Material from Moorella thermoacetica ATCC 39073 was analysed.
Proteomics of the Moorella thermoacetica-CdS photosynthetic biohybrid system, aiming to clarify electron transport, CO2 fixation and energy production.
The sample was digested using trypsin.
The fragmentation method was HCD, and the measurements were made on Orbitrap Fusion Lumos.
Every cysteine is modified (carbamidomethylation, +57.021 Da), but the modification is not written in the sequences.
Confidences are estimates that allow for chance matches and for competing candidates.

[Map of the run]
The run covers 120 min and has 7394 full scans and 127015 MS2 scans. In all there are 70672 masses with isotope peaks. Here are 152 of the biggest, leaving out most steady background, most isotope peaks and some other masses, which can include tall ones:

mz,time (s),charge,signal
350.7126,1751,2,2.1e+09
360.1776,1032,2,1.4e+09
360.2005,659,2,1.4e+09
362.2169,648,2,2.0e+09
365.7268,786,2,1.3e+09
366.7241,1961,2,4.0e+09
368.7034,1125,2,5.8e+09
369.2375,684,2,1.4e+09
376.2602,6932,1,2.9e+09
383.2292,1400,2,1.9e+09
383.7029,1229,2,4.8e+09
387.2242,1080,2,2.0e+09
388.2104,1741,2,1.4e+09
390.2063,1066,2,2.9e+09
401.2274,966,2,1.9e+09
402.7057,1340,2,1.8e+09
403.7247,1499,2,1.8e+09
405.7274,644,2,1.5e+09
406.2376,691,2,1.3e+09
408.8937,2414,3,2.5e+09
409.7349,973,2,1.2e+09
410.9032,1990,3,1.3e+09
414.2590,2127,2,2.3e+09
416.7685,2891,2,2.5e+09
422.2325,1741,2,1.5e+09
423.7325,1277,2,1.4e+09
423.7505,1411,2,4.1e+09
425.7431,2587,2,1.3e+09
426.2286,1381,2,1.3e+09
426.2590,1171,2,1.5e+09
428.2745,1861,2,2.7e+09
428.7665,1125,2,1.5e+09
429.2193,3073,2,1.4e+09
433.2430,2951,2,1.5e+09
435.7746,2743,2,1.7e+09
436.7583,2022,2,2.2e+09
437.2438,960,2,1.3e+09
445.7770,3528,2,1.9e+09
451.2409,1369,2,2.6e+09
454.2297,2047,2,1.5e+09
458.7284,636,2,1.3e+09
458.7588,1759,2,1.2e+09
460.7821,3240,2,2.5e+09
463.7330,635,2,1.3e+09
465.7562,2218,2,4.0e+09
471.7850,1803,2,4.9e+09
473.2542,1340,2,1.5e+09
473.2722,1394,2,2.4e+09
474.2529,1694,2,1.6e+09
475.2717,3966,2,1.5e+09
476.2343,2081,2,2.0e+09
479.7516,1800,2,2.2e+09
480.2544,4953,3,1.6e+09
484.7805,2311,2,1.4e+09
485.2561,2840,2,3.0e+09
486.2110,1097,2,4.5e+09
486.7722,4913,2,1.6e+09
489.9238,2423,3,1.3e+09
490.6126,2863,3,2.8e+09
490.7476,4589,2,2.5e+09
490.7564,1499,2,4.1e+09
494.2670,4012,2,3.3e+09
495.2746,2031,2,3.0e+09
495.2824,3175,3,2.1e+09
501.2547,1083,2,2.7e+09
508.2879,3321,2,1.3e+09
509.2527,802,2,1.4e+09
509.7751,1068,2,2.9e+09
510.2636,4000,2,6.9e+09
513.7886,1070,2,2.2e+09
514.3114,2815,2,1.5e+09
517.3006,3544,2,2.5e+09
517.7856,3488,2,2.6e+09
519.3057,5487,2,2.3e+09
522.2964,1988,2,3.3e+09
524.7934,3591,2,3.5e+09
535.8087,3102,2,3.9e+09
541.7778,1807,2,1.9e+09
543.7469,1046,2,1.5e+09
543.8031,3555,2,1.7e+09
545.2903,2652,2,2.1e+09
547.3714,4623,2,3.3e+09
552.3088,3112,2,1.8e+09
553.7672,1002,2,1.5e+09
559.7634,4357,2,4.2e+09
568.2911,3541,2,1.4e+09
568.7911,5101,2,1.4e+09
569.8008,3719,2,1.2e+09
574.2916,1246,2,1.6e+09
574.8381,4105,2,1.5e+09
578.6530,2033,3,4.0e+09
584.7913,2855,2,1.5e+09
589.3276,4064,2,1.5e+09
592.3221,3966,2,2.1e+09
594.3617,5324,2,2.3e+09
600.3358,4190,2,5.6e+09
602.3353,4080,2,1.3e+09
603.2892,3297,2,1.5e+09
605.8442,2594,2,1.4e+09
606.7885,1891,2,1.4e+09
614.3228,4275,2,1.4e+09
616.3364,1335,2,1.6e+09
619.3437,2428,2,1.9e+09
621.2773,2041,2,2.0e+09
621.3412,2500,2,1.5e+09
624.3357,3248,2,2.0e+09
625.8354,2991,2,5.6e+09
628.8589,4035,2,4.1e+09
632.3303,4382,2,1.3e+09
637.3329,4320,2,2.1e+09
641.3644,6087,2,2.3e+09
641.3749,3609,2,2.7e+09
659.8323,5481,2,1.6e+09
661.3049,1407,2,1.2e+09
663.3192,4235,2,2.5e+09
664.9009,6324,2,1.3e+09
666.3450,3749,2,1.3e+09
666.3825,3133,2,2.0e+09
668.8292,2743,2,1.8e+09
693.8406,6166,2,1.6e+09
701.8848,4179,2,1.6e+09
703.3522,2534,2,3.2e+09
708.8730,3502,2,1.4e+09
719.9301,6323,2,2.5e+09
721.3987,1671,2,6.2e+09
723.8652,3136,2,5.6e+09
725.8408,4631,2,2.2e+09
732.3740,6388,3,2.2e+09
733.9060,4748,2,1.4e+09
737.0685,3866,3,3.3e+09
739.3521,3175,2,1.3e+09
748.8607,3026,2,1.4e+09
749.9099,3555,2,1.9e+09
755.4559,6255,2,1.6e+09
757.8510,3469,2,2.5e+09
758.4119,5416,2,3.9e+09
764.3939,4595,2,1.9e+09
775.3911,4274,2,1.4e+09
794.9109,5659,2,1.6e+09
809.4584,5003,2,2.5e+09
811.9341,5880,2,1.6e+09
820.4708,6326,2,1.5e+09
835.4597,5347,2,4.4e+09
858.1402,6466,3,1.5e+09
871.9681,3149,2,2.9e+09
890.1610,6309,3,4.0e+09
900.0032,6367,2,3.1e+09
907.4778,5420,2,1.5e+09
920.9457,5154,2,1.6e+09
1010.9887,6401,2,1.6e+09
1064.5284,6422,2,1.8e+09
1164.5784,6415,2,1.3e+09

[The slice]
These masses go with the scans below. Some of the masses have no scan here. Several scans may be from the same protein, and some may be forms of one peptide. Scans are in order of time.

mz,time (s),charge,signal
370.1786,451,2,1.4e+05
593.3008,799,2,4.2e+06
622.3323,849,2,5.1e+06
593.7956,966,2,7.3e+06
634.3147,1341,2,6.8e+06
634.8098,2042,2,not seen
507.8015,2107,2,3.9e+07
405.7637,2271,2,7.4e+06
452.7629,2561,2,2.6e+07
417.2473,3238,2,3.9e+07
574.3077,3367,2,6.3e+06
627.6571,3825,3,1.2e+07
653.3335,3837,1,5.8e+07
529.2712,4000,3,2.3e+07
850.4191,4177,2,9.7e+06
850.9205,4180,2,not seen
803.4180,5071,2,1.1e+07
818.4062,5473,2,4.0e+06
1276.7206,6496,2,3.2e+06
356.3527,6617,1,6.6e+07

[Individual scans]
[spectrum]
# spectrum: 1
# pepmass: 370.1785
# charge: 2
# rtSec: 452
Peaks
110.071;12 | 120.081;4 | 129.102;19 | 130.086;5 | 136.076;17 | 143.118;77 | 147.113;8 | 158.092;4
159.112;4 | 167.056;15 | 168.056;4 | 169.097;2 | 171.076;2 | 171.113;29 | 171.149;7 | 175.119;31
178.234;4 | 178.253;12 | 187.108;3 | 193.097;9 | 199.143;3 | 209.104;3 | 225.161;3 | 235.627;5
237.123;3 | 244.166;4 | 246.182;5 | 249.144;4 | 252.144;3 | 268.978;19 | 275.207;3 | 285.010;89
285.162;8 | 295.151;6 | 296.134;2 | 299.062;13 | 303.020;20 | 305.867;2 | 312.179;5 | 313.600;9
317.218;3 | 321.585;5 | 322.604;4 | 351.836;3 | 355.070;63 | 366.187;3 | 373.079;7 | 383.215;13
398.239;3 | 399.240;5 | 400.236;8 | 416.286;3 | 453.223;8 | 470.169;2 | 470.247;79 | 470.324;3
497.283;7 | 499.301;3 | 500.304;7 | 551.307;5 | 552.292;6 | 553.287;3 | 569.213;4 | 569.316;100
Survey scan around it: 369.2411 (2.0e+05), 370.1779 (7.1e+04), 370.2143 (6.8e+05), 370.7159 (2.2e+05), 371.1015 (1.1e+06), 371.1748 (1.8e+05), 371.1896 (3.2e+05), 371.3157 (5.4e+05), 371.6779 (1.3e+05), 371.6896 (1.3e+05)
Matched peaks: no ion series assigned
Suggested sequence: unidentified

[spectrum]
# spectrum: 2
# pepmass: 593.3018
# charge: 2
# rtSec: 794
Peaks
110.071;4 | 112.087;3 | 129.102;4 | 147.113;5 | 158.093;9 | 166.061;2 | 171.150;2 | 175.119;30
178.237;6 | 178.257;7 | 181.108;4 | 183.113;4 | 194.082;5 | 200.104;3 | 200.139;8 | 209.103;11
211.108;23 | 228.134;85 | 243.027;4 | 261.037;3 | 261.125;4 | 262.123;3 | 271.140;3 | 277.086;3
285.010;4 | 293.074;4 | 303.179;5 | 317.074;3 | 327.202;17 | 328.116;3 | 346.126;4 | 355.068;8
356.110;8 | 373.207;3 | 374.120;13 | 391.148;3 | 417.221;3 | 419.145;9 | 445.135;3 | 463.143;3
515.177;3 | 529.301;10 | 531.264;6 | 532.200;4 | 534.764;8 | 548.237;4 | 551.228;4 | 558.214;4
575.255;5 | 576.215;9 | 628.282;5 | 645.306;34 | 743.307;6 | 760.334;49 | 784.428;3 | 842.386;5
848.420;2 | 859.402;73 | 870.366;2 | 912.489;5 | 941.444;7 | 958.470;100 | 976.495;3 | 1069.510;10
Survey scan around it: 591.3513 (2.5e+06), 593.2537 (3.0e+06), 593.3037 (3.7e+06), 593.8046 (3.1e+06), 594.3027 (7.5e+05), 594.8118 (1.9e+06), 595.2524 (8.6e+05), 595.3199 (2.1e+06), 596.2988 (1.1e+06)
Matched peaks: y1 = 175.119, y3 = 303.179, y4 = 417.221, y5 = 531.264, y6 = 645.306, y7 = 760.334, y8 = 859.402, y9 = 958.470, b2 = 228.134, b3 = 327.202, y1-NH3 = 158.093, y6-NH3 = 628.282, y7-NH3 = 743.307, y9-NH3 = 941.444, y10-NH3 = 1069.510, y10-H2O++ = 534.764, b2-NH3 = 211.108, a2 = 200.139, imm. R-NH3 = 112.087
Suggested sequence: VQVVDNNNGAR
Conf.: 99%
Other possibilities: none in contention
Source protein: Aspartate 1-decarboxylase (panD, Q2RM59)

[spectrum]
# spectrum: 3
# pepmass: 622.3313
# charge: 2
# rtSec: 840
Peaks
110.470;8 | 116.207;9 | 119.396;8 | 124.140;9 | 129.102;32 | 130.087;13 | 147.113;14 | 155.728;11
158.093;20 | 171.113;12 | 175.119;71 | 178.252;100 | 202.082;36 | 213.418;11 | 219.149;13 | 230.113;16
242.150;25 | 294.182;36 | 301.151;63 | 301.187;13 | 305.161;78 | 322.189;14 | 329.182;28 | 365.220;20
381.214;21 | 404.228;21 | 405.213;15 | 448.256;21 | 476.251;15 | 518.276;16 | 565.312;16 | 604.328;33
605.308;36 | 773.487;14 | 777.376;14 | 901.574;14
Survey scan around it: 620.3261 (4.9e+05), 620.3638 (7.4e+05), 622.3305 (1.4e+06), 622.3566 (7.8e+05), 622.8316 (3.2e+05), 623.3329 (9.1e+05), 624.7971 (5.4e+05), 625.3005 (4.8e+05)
Matched peaks: no ion series assigned
Suggested sequence: unknown

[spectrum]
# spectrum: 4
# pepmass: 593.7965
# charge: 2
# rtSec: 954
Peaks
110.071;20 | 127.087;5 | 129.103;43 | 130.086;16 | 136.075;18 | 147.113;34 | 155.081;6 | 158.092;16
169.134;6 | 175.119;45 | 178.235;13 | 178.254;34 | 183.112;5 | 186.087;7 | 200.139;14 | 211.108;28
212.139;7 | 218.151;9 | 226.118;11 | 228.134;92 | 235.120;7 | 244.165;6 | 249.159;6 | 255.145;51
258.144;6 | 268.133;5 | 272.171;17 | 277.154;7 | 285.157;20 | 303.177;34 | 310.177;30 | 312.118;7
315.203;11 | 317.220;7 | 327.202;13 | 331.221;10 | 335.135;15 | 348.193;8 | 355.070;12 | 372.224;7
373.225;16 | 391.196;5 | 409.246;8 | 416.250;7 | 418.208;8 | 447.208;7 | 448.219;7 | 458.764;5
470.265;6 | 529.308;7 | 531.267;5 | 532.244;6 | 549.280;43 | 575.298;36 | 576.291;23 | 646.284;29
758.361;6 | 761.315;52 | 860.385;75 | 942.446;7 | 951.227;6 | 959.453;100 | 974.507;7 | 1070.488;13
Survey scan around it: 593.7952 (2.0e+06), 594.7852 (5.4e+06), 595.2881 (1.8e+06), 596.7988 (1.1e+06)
Compared with scan 2, this peptide measures about 0.99 Da heavier. Recurring here: that scan's b2, b3, y1 and y3. Moved by the same mass: scan 2's y4 to 418.208, y5 to 532.244, y6 to 646.284, y7 to 761.315, y8 to 860.385.
Matched peaks: y1 = 175.119, y3 = 303.177, y4 = 418.208, y5 = 532.244, y6 = 646.284, y7 = 761.315, y8 = 860.385, y9 = 959.453, b2 = 228.134, b3 = 327.202, y1-NH3 = 158.092, y10-NH3 = 1070.488, b2-NH3 = 211.108, b3-NH3 = 310.177, b4-NH3 = 409.246, a2 = 200.139
Suggested sequence: VQVVDNNN(deam)GAR
Conf.: 95%
Other possibilities: none in contention
Source protein: Aspartate 1-decarboxylase (panD, Q2RM59)

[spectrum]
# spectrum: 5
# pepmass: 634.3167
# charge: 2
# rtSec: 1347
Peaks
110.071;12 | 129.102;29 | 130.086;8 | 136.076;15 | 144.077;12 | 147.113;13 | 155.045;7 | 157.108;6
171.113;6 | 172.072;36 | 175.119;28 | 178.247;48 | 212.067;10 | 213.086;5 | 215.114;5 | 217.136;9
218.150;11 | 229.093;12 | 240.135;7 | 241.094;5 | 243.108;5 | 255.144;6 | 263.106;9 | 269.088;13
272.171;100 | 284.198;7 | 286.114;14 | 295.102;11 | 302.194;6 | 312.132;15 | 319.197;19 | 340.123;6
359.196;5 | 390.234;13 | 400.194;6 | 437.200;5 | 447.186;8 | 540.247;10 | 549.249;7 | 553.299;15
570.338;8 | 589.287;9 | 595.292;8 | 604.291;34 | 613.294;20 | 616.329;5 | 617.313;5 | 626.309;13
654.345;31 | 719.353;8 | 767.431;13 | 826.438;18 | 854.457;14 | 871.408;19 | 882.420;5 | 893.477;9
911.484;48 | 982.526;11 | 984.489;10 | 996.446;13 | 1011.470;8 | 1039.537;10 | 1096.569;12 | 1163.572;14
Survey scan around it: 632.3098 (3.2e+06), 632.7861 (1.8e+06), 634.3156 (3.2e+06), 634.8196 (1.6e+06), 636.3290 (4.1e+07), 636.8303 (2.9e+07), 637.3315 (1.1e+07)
Matched peaks: y1 = 147.113, y2 = 218.150, y3 = 319.197, y4 = 390.234, y5 = 553.299, y6 = 654.345, y7 = 767.431, y8 = 854.457, y9 = 911.484, y10 = 982.526, y11 = 1039.537, y12 = 1096.569, b2 = 172.072, b3 = 229.093, b4 = 286.114, y1-H2O = 129.102, y1-NH3 = 130.086, y9-H2O = 893.477, b2-NH3 = 155.045, b3-NH3 = 212.067, b4-NH3 = 269.088, b5-NH3 = 340.123, a2 = 144.077, internal-GGGA = 243.108, internal-TYAT = 437.200, imm. Y = 136.076
Suggested sequence: NGGGAGSITYATAK
Conf.: 99%
Other possibilities: none in contention
Source protein: Short-chain dehydrogenase/reductase SDR (Moth_0426, Q2RLD2)

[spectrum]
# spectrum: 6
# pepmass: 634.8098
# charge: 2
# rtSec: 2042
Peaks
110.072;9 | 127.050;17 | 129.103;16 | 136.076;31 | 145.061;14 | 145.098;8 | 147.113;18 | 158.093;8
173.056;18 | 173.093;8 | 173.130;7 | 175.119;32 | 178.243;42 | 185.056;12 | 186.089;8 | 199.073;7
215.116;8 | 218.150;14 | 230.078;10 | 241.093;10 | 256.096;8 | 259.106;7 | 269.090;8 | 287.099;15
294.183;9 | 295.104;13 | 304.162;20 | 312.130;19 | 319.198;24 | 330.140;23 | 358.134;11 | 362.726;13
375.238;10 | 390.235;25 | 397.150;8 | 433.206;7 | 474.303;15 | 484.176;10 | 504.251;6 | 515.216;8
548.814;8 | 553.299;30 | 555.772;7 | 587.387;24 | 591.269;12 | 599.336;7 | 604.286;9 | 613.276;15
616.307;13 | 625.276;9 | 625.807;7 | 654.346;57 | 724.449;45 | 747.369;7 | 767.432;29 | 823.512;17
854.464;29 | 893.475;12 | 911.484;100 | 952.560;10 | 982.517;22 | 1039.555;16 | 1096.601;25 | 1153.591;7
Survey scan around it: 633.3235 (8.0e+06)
Compared with scan 5, the neutral mass is about 0.99 Da heavier. Recurring here: that scan's y3, y4, y5, y6, y7, y8, y9 and y10. Moved by the same mass: that scan's b2 to 173.056, b3 to 230.078, b4 to 287.099.
Matched peaks: y1 = 147.113, y2 = 218.150, y3 = 319.198, y4 = 390.235, y5 = 553.299, y6 = 654.346, y7 = 767.432, y8 = 854.464, y9 = 911.484, y10 = 982.517, y13 = 1153.591, b2 = 173.056, b3 = 230.078, b4 = 287.099, b5 = 358.134, y1-H2O = 129.103, y9-H2O = 893.475, b4-H2O = 269.090, b6-H2O = 397.150, b7-H2O = 484.176, a2 = 145.061, a4 = 259.106, a5 = 330.140, precursor-H2O++ = 625.807, internal-AT-CO = 145.098, internal-AT = 173.093, internal-GGA = 186.089, imm. Y = 136.076
Suggested sequence: N(deam)GGGAGSITYATAK
Conf.: 99%
Other possibilities: none in contention
Source protein: Short-chain dehydrogenase/reductase SDR (Moth_0426, Q2RLD2)

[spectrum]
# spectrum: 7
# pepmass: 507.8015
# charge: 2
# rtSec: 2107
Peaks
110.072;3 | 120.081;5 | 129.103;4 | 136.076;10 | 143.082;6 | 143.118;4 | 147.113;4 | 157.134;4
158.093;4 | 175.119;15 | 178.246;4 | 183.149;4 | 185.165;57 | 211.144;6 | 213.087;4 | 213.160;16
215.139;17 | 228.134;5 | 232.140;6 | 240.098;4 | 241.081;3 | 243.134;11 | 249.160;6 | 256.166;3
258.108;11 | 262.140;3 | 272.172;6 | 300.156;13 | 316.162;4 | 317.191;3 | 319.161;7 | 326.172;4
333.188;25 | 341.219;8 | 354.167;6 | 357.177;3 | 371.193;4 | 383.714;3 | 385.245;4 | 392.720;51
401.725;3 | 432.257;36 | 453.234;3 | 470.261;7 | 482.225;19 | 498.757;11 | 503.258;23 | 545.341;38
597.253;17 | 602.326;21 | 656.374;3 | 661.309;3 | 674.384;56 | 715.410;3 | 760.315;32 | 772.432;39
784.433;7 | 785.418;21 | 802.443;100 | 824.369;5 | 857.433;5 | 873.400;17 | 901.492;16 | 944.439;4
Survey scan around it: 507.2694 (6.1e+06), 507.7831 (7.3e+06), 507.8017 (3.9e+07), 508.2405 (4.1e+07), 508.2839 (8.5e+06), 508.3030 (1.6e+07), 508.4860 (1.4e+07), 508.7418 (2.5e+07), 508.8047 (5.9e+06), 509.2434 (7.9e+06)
Matched peaks: y1 = 175.119, y2 = 232.140, y3 = 333.188, y4 = 432.257, y5 = 545.341, y6 = 674.384, y7 = 802.443, y7++ = 401.725, b2 = 213.160, b3 = 341.219, b4 = 470.261, y1-NH3 = 158.093, y3-NH3 = 316.162, y6-H2O = 656.374, y7-H2O = 784.433, y7-NH3 = 785.418, y7-H2O++ = 392.720, b4-NH3 = 453.234, a2 = 185.165, internal-EI-CO = 215.139, internal-VQ = 228.134, internal-QE-H2O = 240.098, internal-EI = 243.134, internal-QE = 258.108, internal-VQE = 357.177, internal-QEI = 371.193
Suggested sequence: LVQEIVTGR
Conf.: 99%
Other possibilities: none in contention
Source protein: 7,8-dihydroneopterin aldolase (Moth_0407, Q2RLE8)

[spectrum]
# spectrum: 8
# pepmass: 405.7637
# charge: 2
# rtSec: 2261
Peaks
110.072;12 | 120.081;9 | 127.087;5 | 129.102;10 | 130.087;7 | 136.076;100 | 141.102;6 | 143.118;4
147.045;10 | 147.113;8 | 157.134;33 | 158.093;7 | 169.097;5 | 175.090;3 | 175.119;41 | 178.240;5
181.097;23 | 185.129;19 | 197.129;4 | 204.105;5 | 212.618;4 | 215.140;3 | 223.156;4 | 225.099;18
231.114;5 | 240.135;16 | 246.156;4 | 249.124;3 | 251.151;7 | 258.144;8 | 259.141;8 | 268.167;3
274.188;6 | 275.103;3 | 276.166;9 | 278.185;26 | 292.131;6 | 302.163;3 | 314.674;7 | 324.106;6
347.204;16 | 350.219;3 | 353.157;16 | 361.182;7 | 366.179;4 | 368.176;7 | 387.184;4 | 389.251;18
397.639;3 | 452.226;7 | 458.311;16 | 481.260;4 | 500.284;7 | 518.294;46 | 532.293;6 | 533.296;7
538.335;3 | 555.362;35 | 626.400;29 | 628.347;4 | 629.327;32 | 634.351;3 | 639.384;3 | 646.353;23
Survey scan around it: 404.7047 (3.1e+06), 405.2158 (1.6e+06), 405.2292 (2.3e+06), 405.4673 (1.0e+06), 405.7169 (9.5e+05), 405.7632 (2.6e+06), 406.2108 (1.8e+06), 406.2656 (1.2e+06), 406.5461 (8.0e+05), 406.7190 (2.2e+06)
Matched peaks: y1 = 175.119, y4 = 458.311, y5 = 555.362, y5++ = 278.185, y6 = 626.400, b2 = 185.129, y1-NH3 = 158.093, y5-NH3 = 538.335, a2 = 157.134, internal-PGL = 268.167
Suggested sequence: AIAPGLIR
Conf.: 95%
Other possibilities: none in contention
Source protein: Short-chain dehydrogenase/reductase SDR (Moth_0426, Q2RLD2)

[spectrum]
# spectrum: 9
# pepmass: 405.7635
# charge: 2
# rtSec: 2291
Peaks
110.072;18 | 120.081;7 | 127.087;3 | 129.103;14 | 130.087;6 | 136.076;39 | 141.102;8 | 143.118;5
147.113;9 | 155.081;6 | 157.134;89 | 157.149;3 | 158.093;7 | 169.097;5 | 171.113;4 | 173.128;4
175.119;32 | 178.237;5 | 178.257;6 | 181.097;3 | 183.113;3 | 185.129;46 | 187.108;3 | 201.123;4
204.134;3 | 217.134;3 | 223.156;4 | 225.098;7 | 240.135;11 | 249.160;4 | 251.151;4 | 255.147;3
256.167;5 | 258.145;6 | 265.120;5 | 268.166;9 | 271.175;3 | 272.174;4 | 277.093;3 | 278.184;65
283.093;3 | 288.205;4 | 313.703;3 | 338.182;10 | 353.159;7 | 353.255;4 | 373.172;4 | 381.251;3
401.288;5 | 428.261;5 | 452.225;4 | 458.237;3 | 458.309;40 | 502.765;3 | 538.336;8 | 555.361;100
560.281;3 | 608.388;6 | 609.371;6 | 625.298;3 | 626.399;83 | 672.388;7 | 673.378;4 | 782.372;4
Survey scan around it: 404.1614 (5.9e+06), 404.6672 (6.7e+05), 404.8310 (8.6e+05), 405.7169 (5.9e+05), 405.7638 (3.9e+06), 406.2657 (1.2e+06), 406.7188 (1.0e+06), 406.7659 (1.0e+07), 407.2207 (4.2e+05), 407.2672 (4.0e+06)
The same precursor as scan 8 and at about the same time. The peaks in common include that scan's b2, y1, y4, y5, y5++ and y6.
Matched peaks: y1 = 175.119, y2 = 288.205, y3 = 401.288, y4 = 458.309, y5 = 555.361, y5++ = 278.184, y6 = 626.399, y6++ = 313.703, b2 = 185.129, b3 = 256.167, y1-NH3 = 158.093, y2-NH3 = 271.175, y5-NH3 = 538.336, y6-NH3 = 609.371, a2 = 157.134, internal-PG-CO = 127.087, internal-AP-CO = 141.102, internal-GL-CO = 143.118, internal-PG = 155.081, internal-AP = 169.097, internal-GL = 171.113, internal-PGL = 268.166, internal-PGLI = 381.251
Suggested sequence: AIAPGLIR
Conf.: 99%
Other possibilities: none in contention
Source protein: Short-chain dehydrogenase/reductase SDR (Moth_0426, Q2RLD2)

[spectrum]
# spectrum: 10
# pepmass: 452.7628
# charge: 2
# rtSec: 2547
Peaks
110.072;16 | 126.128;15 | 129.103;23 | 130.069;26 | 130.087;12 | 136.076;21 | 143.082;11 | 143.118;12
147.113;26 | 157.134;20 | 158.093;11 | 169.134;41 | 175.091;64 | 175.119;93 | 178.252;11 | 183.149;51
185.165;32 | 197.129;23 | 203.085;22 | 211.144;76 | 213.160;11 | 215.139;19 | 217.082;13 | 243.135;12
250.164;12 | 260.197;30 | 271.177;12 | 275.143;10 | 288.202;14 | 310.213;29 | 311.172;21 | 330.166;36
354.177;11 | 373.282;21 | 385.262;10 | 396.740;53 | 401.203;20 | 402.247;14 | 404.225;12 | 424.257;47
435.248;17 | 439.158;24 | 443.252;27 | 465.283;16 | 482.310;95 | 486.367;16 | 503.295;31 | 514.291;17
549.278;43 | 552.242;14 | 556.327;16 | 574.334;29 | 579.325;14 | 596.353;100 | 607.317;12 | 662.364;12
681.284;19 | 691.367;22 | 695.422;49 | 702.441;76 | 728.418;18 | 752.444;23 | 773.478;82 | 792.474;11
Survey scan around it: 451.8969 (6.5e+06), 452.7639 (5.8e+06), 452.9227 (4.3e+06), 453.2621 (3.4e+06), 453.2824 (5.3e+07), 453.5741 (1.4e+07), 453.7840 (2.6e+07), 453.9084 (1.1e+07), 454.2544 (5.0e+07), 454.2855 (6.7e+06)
Matched peaks: y1 = 147.113, y2 = 260.197, y3 = 373.282, y4 = 486.367, y6 = 702.441, y7 = 773.478, b2 = 203.085, y1-H2O = 129.103, y1-NH3 = 130.087, a2 = 175.091
Suggested sequence: MASEILLK
Conf.: 99%
Other possibilities: none in contention
Source protein: Short-chain dehydrogenase/reductase SDR (Moth_0426, Q2RLD2)

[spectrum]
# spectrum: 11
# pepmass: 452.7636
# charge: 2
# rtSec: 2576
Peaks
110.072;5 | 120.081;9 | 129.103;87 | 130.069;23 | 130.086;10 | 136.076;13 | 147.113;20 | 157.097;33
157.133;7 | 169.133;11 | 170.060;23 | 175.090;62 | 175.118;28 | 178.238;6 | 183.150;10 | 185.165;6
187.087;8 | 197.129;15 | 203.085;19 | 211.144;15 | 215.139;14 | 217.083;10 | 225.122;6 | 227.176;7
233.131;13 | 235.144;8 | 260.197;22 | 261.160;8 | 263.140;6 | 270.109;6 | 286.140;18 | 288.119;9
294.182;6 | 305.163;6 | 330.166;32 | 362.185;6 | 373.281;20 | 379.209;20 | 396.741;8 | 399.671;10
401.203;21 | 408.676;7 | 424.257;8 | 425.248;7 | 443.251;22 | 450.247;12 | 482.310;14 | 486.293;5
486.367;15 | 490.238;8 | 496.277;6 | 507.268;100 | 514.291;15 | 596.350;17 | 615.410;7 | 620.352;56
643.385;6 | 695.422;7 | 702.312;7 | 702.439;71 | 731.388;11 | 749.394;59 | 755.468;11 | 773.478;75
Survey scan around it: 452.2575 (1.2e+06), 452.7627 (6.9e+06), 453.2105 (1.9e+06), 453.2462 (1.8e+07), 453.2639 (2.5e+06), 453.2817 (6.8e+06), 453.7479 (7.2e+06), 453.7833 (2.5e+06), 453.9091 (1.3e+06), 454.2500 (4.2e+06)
The same precursor as scan 10 and at about the same time. The peaks in common include scan 10's b2, y1, y2, y3, y4, y6 and y7.
Matched peaks: y1 = 147.113, y2 = 260.197, y3 = 373.281, y4 = 486.367, y5 = 615.410, y6 = 702.439, y7 = 773.478, b2 = 203.085, y1-H2O = 129.103, y1-NH3 = 130.086, y7-H2O = 755.468, a2 = 175.090, internal-ASE-H2O = 270.109, internal-ASE = 288.119, internal-SEI = 330.166, internal-ASEI = 401.203, internal-SEIL = 443.251
Suggested sequence: MASEILLK
Conf.: 99%
Other possibilities: none in contention
Source protein: Short-chain dehydrogenase/reductase SDR (Moth_0426, Q2RLD2)
Probably co-isolated: GVEIGAGFR [z=2] - b2 = 157.097, y1 = 175.118, b3 = 286.140, y3 = 379.209, y4 = 450.247, y5 = 507.268, y6 = 620.352, y7 = 749.394

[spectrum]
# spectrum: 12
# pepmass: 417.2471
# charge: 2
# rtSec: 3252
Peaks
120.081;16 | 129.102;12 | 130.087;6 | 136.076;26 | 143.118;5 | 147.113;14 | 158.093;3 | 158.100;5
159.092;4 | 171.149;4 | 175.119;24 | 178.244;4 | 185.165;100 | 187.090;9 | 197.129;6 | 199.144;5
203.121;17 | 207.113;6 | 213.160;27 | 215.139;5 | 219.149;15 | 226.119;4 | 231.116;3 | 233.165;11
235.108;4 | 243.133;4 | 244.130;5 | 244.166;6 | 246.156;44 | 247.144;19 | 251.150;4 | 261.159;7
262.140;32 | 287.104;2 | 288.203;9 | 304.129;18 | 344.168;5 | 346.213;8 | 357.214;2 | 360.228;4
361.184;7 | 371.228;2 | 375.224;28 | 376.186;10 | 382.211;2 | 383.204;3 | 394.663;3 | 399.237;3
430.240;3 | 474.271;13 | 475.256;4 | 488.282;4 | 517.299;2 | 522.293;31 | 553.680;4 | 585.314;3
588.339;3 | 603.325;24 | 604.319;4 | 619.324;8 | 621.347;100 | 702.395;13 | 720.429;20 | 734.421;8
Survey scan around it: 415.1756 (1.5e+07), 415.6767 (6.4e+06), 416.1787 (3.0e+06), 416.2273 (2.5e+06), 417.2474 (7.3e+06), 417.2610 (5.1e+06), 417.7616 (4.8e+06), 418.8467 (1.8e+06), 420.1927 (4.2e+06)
Matched peaks: y1 = 175.119, y2 = 246.156, y3 = 361.184, y4 = 474.271, y6 = 734.421, b2 = 213.160, b3 = 360.228, b5 = 588.339, y1-NH3 = 158.093, y5-H2O = 603.325, a2 = 185.165, internal-IF-CO = 233.165, internal-IF = 261.159, internal-FLD = 376.186, imm. F = 120.081
Suggested sequence: VIFLDAR
Conf.: 99%
Other possibilities: none in contention
Source protein: Aspartate 1-decarboxylase (panD, Q2RM59)

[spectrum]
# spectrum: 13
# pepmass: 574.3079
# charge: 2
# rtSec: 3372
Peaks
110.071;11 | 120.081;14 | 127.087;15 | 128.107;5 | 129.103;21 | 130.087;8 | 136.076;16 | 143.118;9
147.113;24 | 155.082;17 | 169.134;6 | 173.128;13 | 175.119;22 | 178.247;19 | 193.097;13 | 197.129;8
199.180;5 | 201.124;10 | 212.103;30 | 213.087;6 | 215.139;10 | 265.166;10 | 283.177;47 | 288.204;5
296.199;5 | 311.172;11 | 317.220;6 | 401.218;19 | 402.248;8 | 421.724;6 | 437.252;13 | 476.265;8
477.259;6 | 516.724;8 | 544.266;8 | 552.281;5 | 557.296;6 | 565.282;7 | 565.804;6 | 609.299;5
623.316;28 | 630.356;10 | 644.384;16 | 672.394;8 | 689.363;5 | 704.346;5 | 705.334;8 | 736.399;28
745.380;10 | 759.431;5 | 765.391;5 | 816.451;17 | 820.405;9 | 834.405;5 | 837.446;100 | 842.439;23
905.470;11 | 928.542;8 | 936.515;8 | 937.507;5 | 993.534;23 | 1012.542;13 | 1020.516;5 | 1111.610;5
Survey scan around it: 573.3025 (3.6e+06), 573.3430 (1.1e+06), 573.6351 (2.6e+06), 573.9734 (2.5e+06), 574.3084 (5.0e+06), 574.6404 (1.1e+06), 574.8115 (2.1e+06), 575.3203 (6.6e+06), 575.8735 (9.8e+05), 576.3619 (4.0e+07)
Matched peaks: y1 = 175.119, y3 = 437.252, y4 = 552.281, y5 = 623.316, y6 = 736.399, y7 = 837.446, y8 = 936.515, y9 = 993.534, b2 = 155.082, b3 = 212.103, b4 = 311.172, a2 = 127.087, a4 = 283.177, imm. Y = 136.076
Suggested sequence: GPGVTIADVYR
Conf.: 99%
Other possibilities: none in contention
Source protein: 4-oxalocrotonate decarboxylase (Moth_1777, Q2RHL1)

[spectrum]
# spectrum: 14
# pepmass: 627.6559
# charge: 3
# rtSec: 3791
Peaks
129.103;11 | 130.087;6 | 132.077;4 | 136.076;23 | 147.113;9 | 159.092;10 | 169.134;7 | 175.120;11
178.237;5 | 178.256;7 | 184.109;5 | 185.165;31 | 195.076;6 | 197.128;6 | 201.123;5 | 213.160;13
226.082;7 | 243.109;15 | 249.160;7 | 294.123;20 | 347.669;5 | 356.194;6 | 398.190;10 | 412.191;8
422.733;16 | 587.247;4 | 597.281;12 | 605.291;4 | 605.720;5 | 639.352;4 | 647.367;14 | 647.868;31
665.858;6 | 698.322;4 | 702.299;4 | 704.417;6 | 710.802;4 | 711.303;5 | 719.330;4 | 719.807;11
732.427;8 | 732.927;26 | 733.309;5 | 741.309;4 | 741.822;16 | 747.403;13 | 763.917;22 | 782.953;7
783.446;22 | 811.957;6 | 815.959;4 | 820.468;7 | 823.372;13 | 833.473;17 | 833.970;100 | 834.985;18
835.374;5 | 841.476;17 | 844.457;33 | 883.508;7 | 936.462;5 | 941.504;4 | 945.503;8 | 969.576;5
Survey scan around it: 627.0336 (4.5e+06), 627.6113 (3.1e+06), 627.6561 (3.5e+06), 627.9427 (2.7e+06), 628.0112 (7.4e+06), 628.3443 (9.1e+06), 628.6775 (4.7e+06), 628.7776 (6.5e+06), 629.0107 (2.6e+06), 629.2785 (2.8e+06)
Matched peaks: y1 = 147.113, y6 = 747.403, y7 = 844.457, y7++ = 422.733, y8 = 945.503, b5 = 597.281, b6++ = 347.669, b7 = 823.372, b7++ = 412.191, b8 = 936.462, y1-H2O = 129.103, y1-NH3 = 130.087
Suggested sequence: TPFHNPEITPPQVFEK
Conf.: 90%
Other possibilities: none in contention
Source protein: Short-chain dehydrogenase/reductase SDR (Moth_0426, Q2RLD2)

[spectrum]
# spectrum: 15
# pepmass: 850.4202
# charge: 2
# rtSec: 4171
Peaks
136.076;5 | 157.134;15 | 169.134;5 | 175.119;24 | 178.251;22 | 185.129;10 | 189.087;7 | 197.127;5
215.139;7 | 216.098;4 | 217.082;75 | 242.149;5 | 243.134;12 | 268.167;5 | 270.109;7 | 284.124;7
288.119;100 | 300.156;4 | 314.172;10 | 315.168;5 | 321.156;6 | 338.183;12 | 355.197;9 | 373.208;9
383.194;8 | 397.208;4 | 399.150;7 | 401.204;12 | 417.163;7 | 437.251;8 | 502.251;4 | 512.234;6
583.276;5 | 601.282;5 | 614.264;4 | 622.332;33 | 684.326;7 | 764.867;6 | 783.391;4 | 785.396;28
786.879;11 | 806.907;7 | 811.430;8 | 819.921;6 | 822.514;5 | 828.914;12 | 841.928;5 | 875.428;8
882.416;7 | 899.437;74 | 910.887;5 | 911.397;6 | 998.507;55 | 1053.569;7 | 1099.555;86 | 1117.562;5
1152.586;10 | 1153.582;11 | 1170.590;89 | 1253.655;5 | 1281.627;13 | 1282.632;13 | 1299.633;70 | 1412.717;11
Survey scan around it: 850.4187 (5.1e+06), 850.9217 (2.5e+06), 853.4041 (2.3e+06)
Matched peaks: y1 = 175.119, y2 = 338.183, y3 = 437.251, y5 = 622.332, y6 = 785.396, y7 = 899.437, y8 = 998.507, y9 = 1099.555, y10 = 1170.590, y11 = 1299.633, y12 = 1412.717, b2 = 217.082, b3 = 288.119, b4 = 401.204, b6 = 601.282, y2-NH3 = 321.156, y7-NH3 = 882.416, y10-H2O = 1152.586, y11-H2O = 1281.627, b3-H2O = 270.109, b4-H2O = 383.194, b5-H2O = 512.234, b6-H2O = 583.276, b7-H2O = 684.326, b8-H2O = 783.391, a2 = 189.087, a4 = 373.208, internal-AL-CO = 157.134, internal-AL = 185.129, internal-LE-CO = 215.139, internal-LE = 243.134, internal-DAL = 300.156, internal-ALE = 314.172, internal-TVN = 315.168, imm. Y = 136.076, y10-H2O M+1 = 1153.582, y11-H2O M+1 = 1282.632
Suggested sequence: TDALEATVNYGQVYR
Conf.: 99%
Other possibilities: none in contention
Source protein: 7,8-dihydroneopterin aldolase (Moth_0407, Q2RLE8)

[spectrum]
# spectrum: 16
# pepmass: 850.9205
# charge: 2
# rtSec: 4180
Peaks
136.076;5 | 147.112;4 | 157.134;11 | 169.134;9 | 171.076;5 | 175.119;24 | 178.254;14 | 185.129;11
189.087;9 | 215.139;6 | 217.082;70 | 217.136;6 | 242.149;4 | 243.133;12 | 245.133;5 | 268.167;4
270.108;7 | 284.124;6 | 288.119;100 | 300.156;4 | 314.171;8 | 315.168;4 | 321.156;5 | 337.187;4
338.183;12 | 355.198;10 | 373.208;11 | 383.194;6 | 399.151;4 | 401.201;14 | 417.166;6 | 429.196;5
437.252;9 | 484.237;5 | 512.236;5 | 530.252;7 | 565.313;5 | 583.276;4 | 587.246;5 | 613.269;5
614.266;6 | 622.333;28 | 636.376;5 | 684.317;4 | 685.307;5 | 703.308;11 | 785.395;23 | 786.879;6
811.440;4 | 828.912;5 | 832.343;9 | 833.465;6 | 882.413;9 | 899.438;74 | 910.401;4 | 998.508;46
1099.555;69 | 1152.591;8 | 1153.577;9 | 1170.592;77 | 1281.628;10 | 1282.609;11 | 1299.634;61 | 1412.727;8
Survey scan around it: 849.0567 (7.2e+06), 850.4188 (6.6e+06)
Matched peaks: y1 = 175.119, y2 = 338.183, y3 = 437.252, y4 = 565.313, y5 = 622.333, y6 = 785.395, y7 = 899.438, y8 = 998.508, y9 = 1099.555, y10 = 1170.592, y11 = 1299.634, y12 = 1412.727, b2 = 217.082, b3 = 288.119, b4 = 401.201, b5 = 530.252, y2-NH3 = 321.156, y7-NH3 = 882.413, y10-H2O = 1152.591, y11-H2O = 1281.628, y11-NH3 = 1282.609, b3-H2O = 270.108, b4-H2O = 383.194, b5-H2O = 512.236, b6-H2O = 583.276, b7-H2O = 684.317, a2 = 189.087, a4 = 373.208, internal-AL-CO = 157.134, internal-AL = 185.129, internal-LE-CO = 215.139, internal-LE = 243.133, internal-DAL = 300.156, internal-ALE = 314.171, internal-TVN = 315.168, internal-DALE = 429.196, imm. Y = 136.076
Suggested sequence: TDALEATVNYGQVYR via the M+1 peak
Conf.: 99%
Other possibilities: none in contention
Source protein: 7,8-dihydroneopterin aldolase (Moth_0407, Q2RLE8)

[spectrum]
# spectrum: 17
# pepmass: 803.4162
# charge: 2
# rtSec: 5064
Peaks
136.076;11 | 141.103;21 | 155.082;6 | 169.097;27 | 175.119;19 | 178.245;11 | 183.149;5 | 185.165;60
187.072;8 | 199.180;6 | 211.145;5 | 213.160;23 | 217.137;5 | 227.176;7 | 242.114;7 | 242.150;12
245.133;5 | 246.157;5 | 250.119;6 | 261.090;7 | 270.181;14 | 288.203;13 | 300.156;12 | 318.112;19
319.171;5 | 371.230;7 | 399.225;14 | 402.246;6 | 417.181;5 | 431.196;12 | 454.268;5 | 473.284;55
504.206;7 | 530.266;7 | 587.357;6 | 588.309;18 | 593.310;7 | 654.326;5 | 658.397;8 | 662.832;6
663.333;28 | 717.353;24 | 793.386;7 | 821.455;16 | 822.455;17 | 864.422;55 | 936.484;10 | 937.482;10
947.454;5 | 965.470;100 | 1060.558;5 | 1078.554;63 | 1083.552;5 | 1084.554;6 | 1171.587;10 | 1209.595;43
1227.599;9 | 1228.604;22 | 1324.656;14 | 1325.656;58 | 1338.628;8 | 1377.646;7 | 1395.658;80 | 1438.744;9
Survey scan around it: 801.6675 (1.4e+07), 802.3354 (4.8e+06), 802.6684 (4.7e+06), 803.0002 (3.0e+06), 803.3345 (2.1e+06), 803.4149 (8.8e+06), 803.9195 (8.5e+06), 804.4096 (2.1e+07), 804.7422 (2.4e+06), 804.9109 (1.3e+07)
Matched peaks: y1 = 175.119, y2 = 288.203, y5 = 587.357, y6 = 658.397, y7 = 821.455, y8 = 936.484, y9 = 1083.552, y11 = 1227.599, y12 = 1324.656, y12++ = 662.832, b2 = 169.097, y11-H2O = 1209.595, y12-NH3++ = 654.326, b12-H2O = 1171.587, a2 = 141.103, internal-PGS = 242.114, internal-AAV = 242.150, internal-AVE = 300.156, imm. Y = 136.076, y8 M+1 = 937.482, y9 M+1 = 1084.554
Suggested sequence: APLPGSFDYAAVEIR
Conf.: 99%
Other possibilities: none in contention
Source protein: 7,8-dihydroneopterin aldolase (Moth_0407, Q2RLE8)
Probably co-isolated: VIGEMLTFEDAGVAR [z=2] - b2 = 213.160, y2 = 246.157, b3 = 270.181, b4 = 399.225, y4 = 402.246, y5 = 473.284, b5 = 530.266, y6 = 588.309, y7 = 717.353, y8 = 864.422, y9 = 965.470, y10 = 1078.554, y13 = 1395.658

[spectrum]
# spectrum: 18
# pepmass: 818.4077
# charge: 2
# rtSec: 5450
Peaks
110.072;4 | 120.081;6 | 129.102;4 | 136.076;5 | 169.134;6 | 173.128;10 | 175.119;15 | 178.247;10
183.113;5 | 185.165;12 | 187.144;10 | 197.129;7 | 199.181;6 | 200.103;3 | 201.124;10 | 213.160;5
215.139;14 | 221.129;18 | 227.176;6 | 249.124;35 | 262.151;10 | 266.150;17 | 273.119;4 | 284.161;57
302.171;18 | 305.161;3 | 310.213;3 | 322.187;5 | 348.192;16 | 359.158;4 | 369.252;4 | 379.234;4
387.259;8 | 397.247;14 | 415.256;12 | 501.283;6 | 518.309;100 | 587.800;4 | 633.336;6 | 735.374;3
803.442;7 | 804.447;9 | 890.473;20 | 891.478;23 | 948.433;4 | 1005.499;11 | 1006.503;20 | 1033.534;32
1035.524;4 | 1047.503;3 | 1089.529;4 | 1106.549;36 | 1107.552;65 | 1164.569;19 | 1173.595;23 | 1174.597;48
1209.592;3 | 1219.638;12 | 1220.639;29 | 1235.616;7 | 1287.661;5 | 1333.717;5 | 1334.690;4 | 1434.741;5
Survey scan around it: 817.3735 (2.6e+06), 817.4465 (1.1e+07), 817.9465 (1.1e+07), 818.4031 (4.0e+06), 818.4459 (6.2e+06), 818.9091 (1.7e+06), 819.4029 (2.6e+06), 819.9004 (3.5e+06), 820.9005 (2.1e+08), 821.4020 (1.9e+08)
Matched peaks: y1 = 175.119, y2 = 262.151, y9 = 1033.534, y10 = 1164.569, y12 = 1334.690, b4 = 359.158, imm. F = 120.081
Suggested sequence: ATEGIMPAFEIVDSR
Conf.: 90%
Other possibilities: none in contention
Source protein: 4-oxalocrotonate decarboxylase (Moth_1777, Q2RHL1)
Probably co-isolated: ISTLITDSGIDPVFR [z=2] - b2 = 201.124, b3 = 302.171, y2 = 322.187, b4 = 415.256, y4 = 518.309, y5 = 633.336, y7 = 803.442, y8 = 890.473, y9 = 1005.499, y10 = 1106.549, y11 = 1219.638

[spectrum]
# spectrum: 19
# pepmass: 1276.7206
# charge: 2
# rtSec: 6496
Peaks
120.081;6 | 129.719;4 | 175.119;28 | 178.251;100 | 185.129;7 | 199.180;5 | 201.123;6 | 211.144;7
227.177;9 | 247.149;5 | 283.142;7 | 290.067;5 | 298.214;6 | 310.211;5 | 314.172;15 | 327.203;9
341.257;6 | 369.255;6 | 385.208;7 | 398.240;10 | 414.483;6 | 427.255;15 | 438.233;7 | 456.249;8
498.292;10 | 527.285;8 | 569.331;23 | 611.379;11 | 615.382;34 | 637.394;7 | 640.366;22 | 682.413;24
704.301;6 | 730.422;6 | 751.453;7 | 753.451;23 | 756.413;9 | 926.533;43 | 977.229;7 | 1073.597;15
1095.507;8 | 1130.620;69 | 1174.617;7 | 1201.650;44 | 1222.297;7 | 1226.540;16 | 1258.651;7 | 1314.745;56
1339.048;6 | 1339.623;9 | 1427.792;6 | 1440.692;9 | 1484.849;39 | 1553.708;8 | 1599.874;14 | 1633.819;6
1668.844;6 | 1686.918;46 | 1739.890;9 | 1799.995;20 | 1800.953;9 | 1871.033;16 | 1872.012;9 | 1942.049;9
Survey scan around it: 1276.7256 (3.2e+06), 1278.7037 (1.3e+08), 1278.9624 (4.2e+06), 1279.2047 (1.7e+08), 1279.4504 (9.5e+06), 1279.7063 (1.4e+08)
Matched peaks: y1 = 175.119, y5 = 615.382, y8 = 926.533, y9 = 1073.597, y10 = 1130.620, y11 = 1201.650, y12 = 1314.745, y14 = 1484.849, y15 = 1599.874, y16 = 1686.918, y17 = 1799.995, y18 = 1871.033, y19 = 1942.049, b2 = 227.177, b4 = 427.255, b6 = 611.379, b7 = 682.413, b8 = 753.451, a2 = 199.180, internal-AL = 185.129, internal-IS = 201.123, internal-ILA = 298.214, internal-LEA = 314.172, internal-ALAA = 327.203, internal-EALA = 385.208, imm. F = 120.081
Suggested sequence: LLEALAAAISDGILAGFPVDEVLVR
Conf.: 98%
Other possibilities: none in contention
Source protein: 7,8-dihydroneopterin aldolase (Moth_0407, Q2RLE8)

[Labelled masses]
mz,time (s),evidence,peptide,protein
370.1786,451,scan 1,unassigned,-
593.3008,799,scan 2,VQVVDNNNGAR,panD
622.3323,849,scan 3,unassigned,-
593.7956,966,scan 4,VQVVDNNN(deam)GAR,panD
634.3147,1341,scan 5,NGGGAGSITYATAK,Short-chain dehydrogenase/reductase SDR (Q2RLD2)
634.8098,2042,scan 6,N(deam)GGGAGSITYATAK,Short-chain dehydrogenase/reductase SDR (Q2RLD2)
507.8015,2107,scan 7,LVQEIVTGR,"7,8-dihydroneopterin aldolase (Q2RLE8)"
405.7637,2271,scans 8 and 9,AIAPGLIR,Short-chain dehydrogenase/reductase SDR (Q2RLD2)
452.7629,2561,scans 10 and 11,MASEILLK,Short-chain dehydrogenase/reductase SDR (Q2RLD2)
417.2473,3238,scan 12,VIFLDAR,panD
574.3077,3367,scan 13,GPGVTIADVYR,4-oxalocrotonate decarboxylase (Q2RHL1)
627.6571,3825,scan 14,TPFHNPEITPPQVFEK,Short-chain dehydrogenase/reductase SDR (Q2RLD2)
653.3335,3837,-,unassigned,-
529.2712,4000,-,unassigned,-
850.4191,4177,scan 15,TDALEATVNYGQVYR,"7,8-dihydroneopterin aldolase (Q2RLE8)"
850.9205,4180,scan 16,TDALEATVNYGQVYR via the M+1 peak,"7,8-dihydroneopterin aldolase (Q2RLE8)"
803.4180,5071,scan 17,APLPGSFDYAAVEIR,"7,8-dihydroneopterin aldolase (Q2RLE8)"
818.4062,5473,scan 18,ATEGIMPAFEIVDSR,4-oxalocrotonate decarboxylase (Q2RHL1)
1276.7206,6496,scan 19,LLEALAAAISDGILAGFPVDEVLVR,"7,8-dihydroneopterin aldolase (Q2RLE8)"
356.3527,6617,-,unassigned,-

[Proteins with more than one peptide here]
- Scans 2, 4 and 12: 2 peptides of Aspartate 1-decarboxylase (panD, Q2RM59). These scans cover residues 44-54 and 105-111 of its 128 residues.
- Scans 5, 6, 8, 9, 10, 11 and 14: 4 peptides of Short-chain dehydrogenase/reductase SDR (Moth_0426, Q2RLD2). These scans cover residues 149-162 and 185-216 of its 253 residues.
- Scans 7, 15, 16, 17 and 19: 4 peptides of 7,8-dihydroneopterin aldolase (Moth_0407, Q2RLE8). These scans cover residues 46-69, 73-97 and 103-117 of its 122 residues.
- Scans 13 and 18: 2 peptides of 4-oxalocrotonate decarboxylase (Moth_1777, Q2RHL1). These scans cover residues 115-140 of its 257 residues.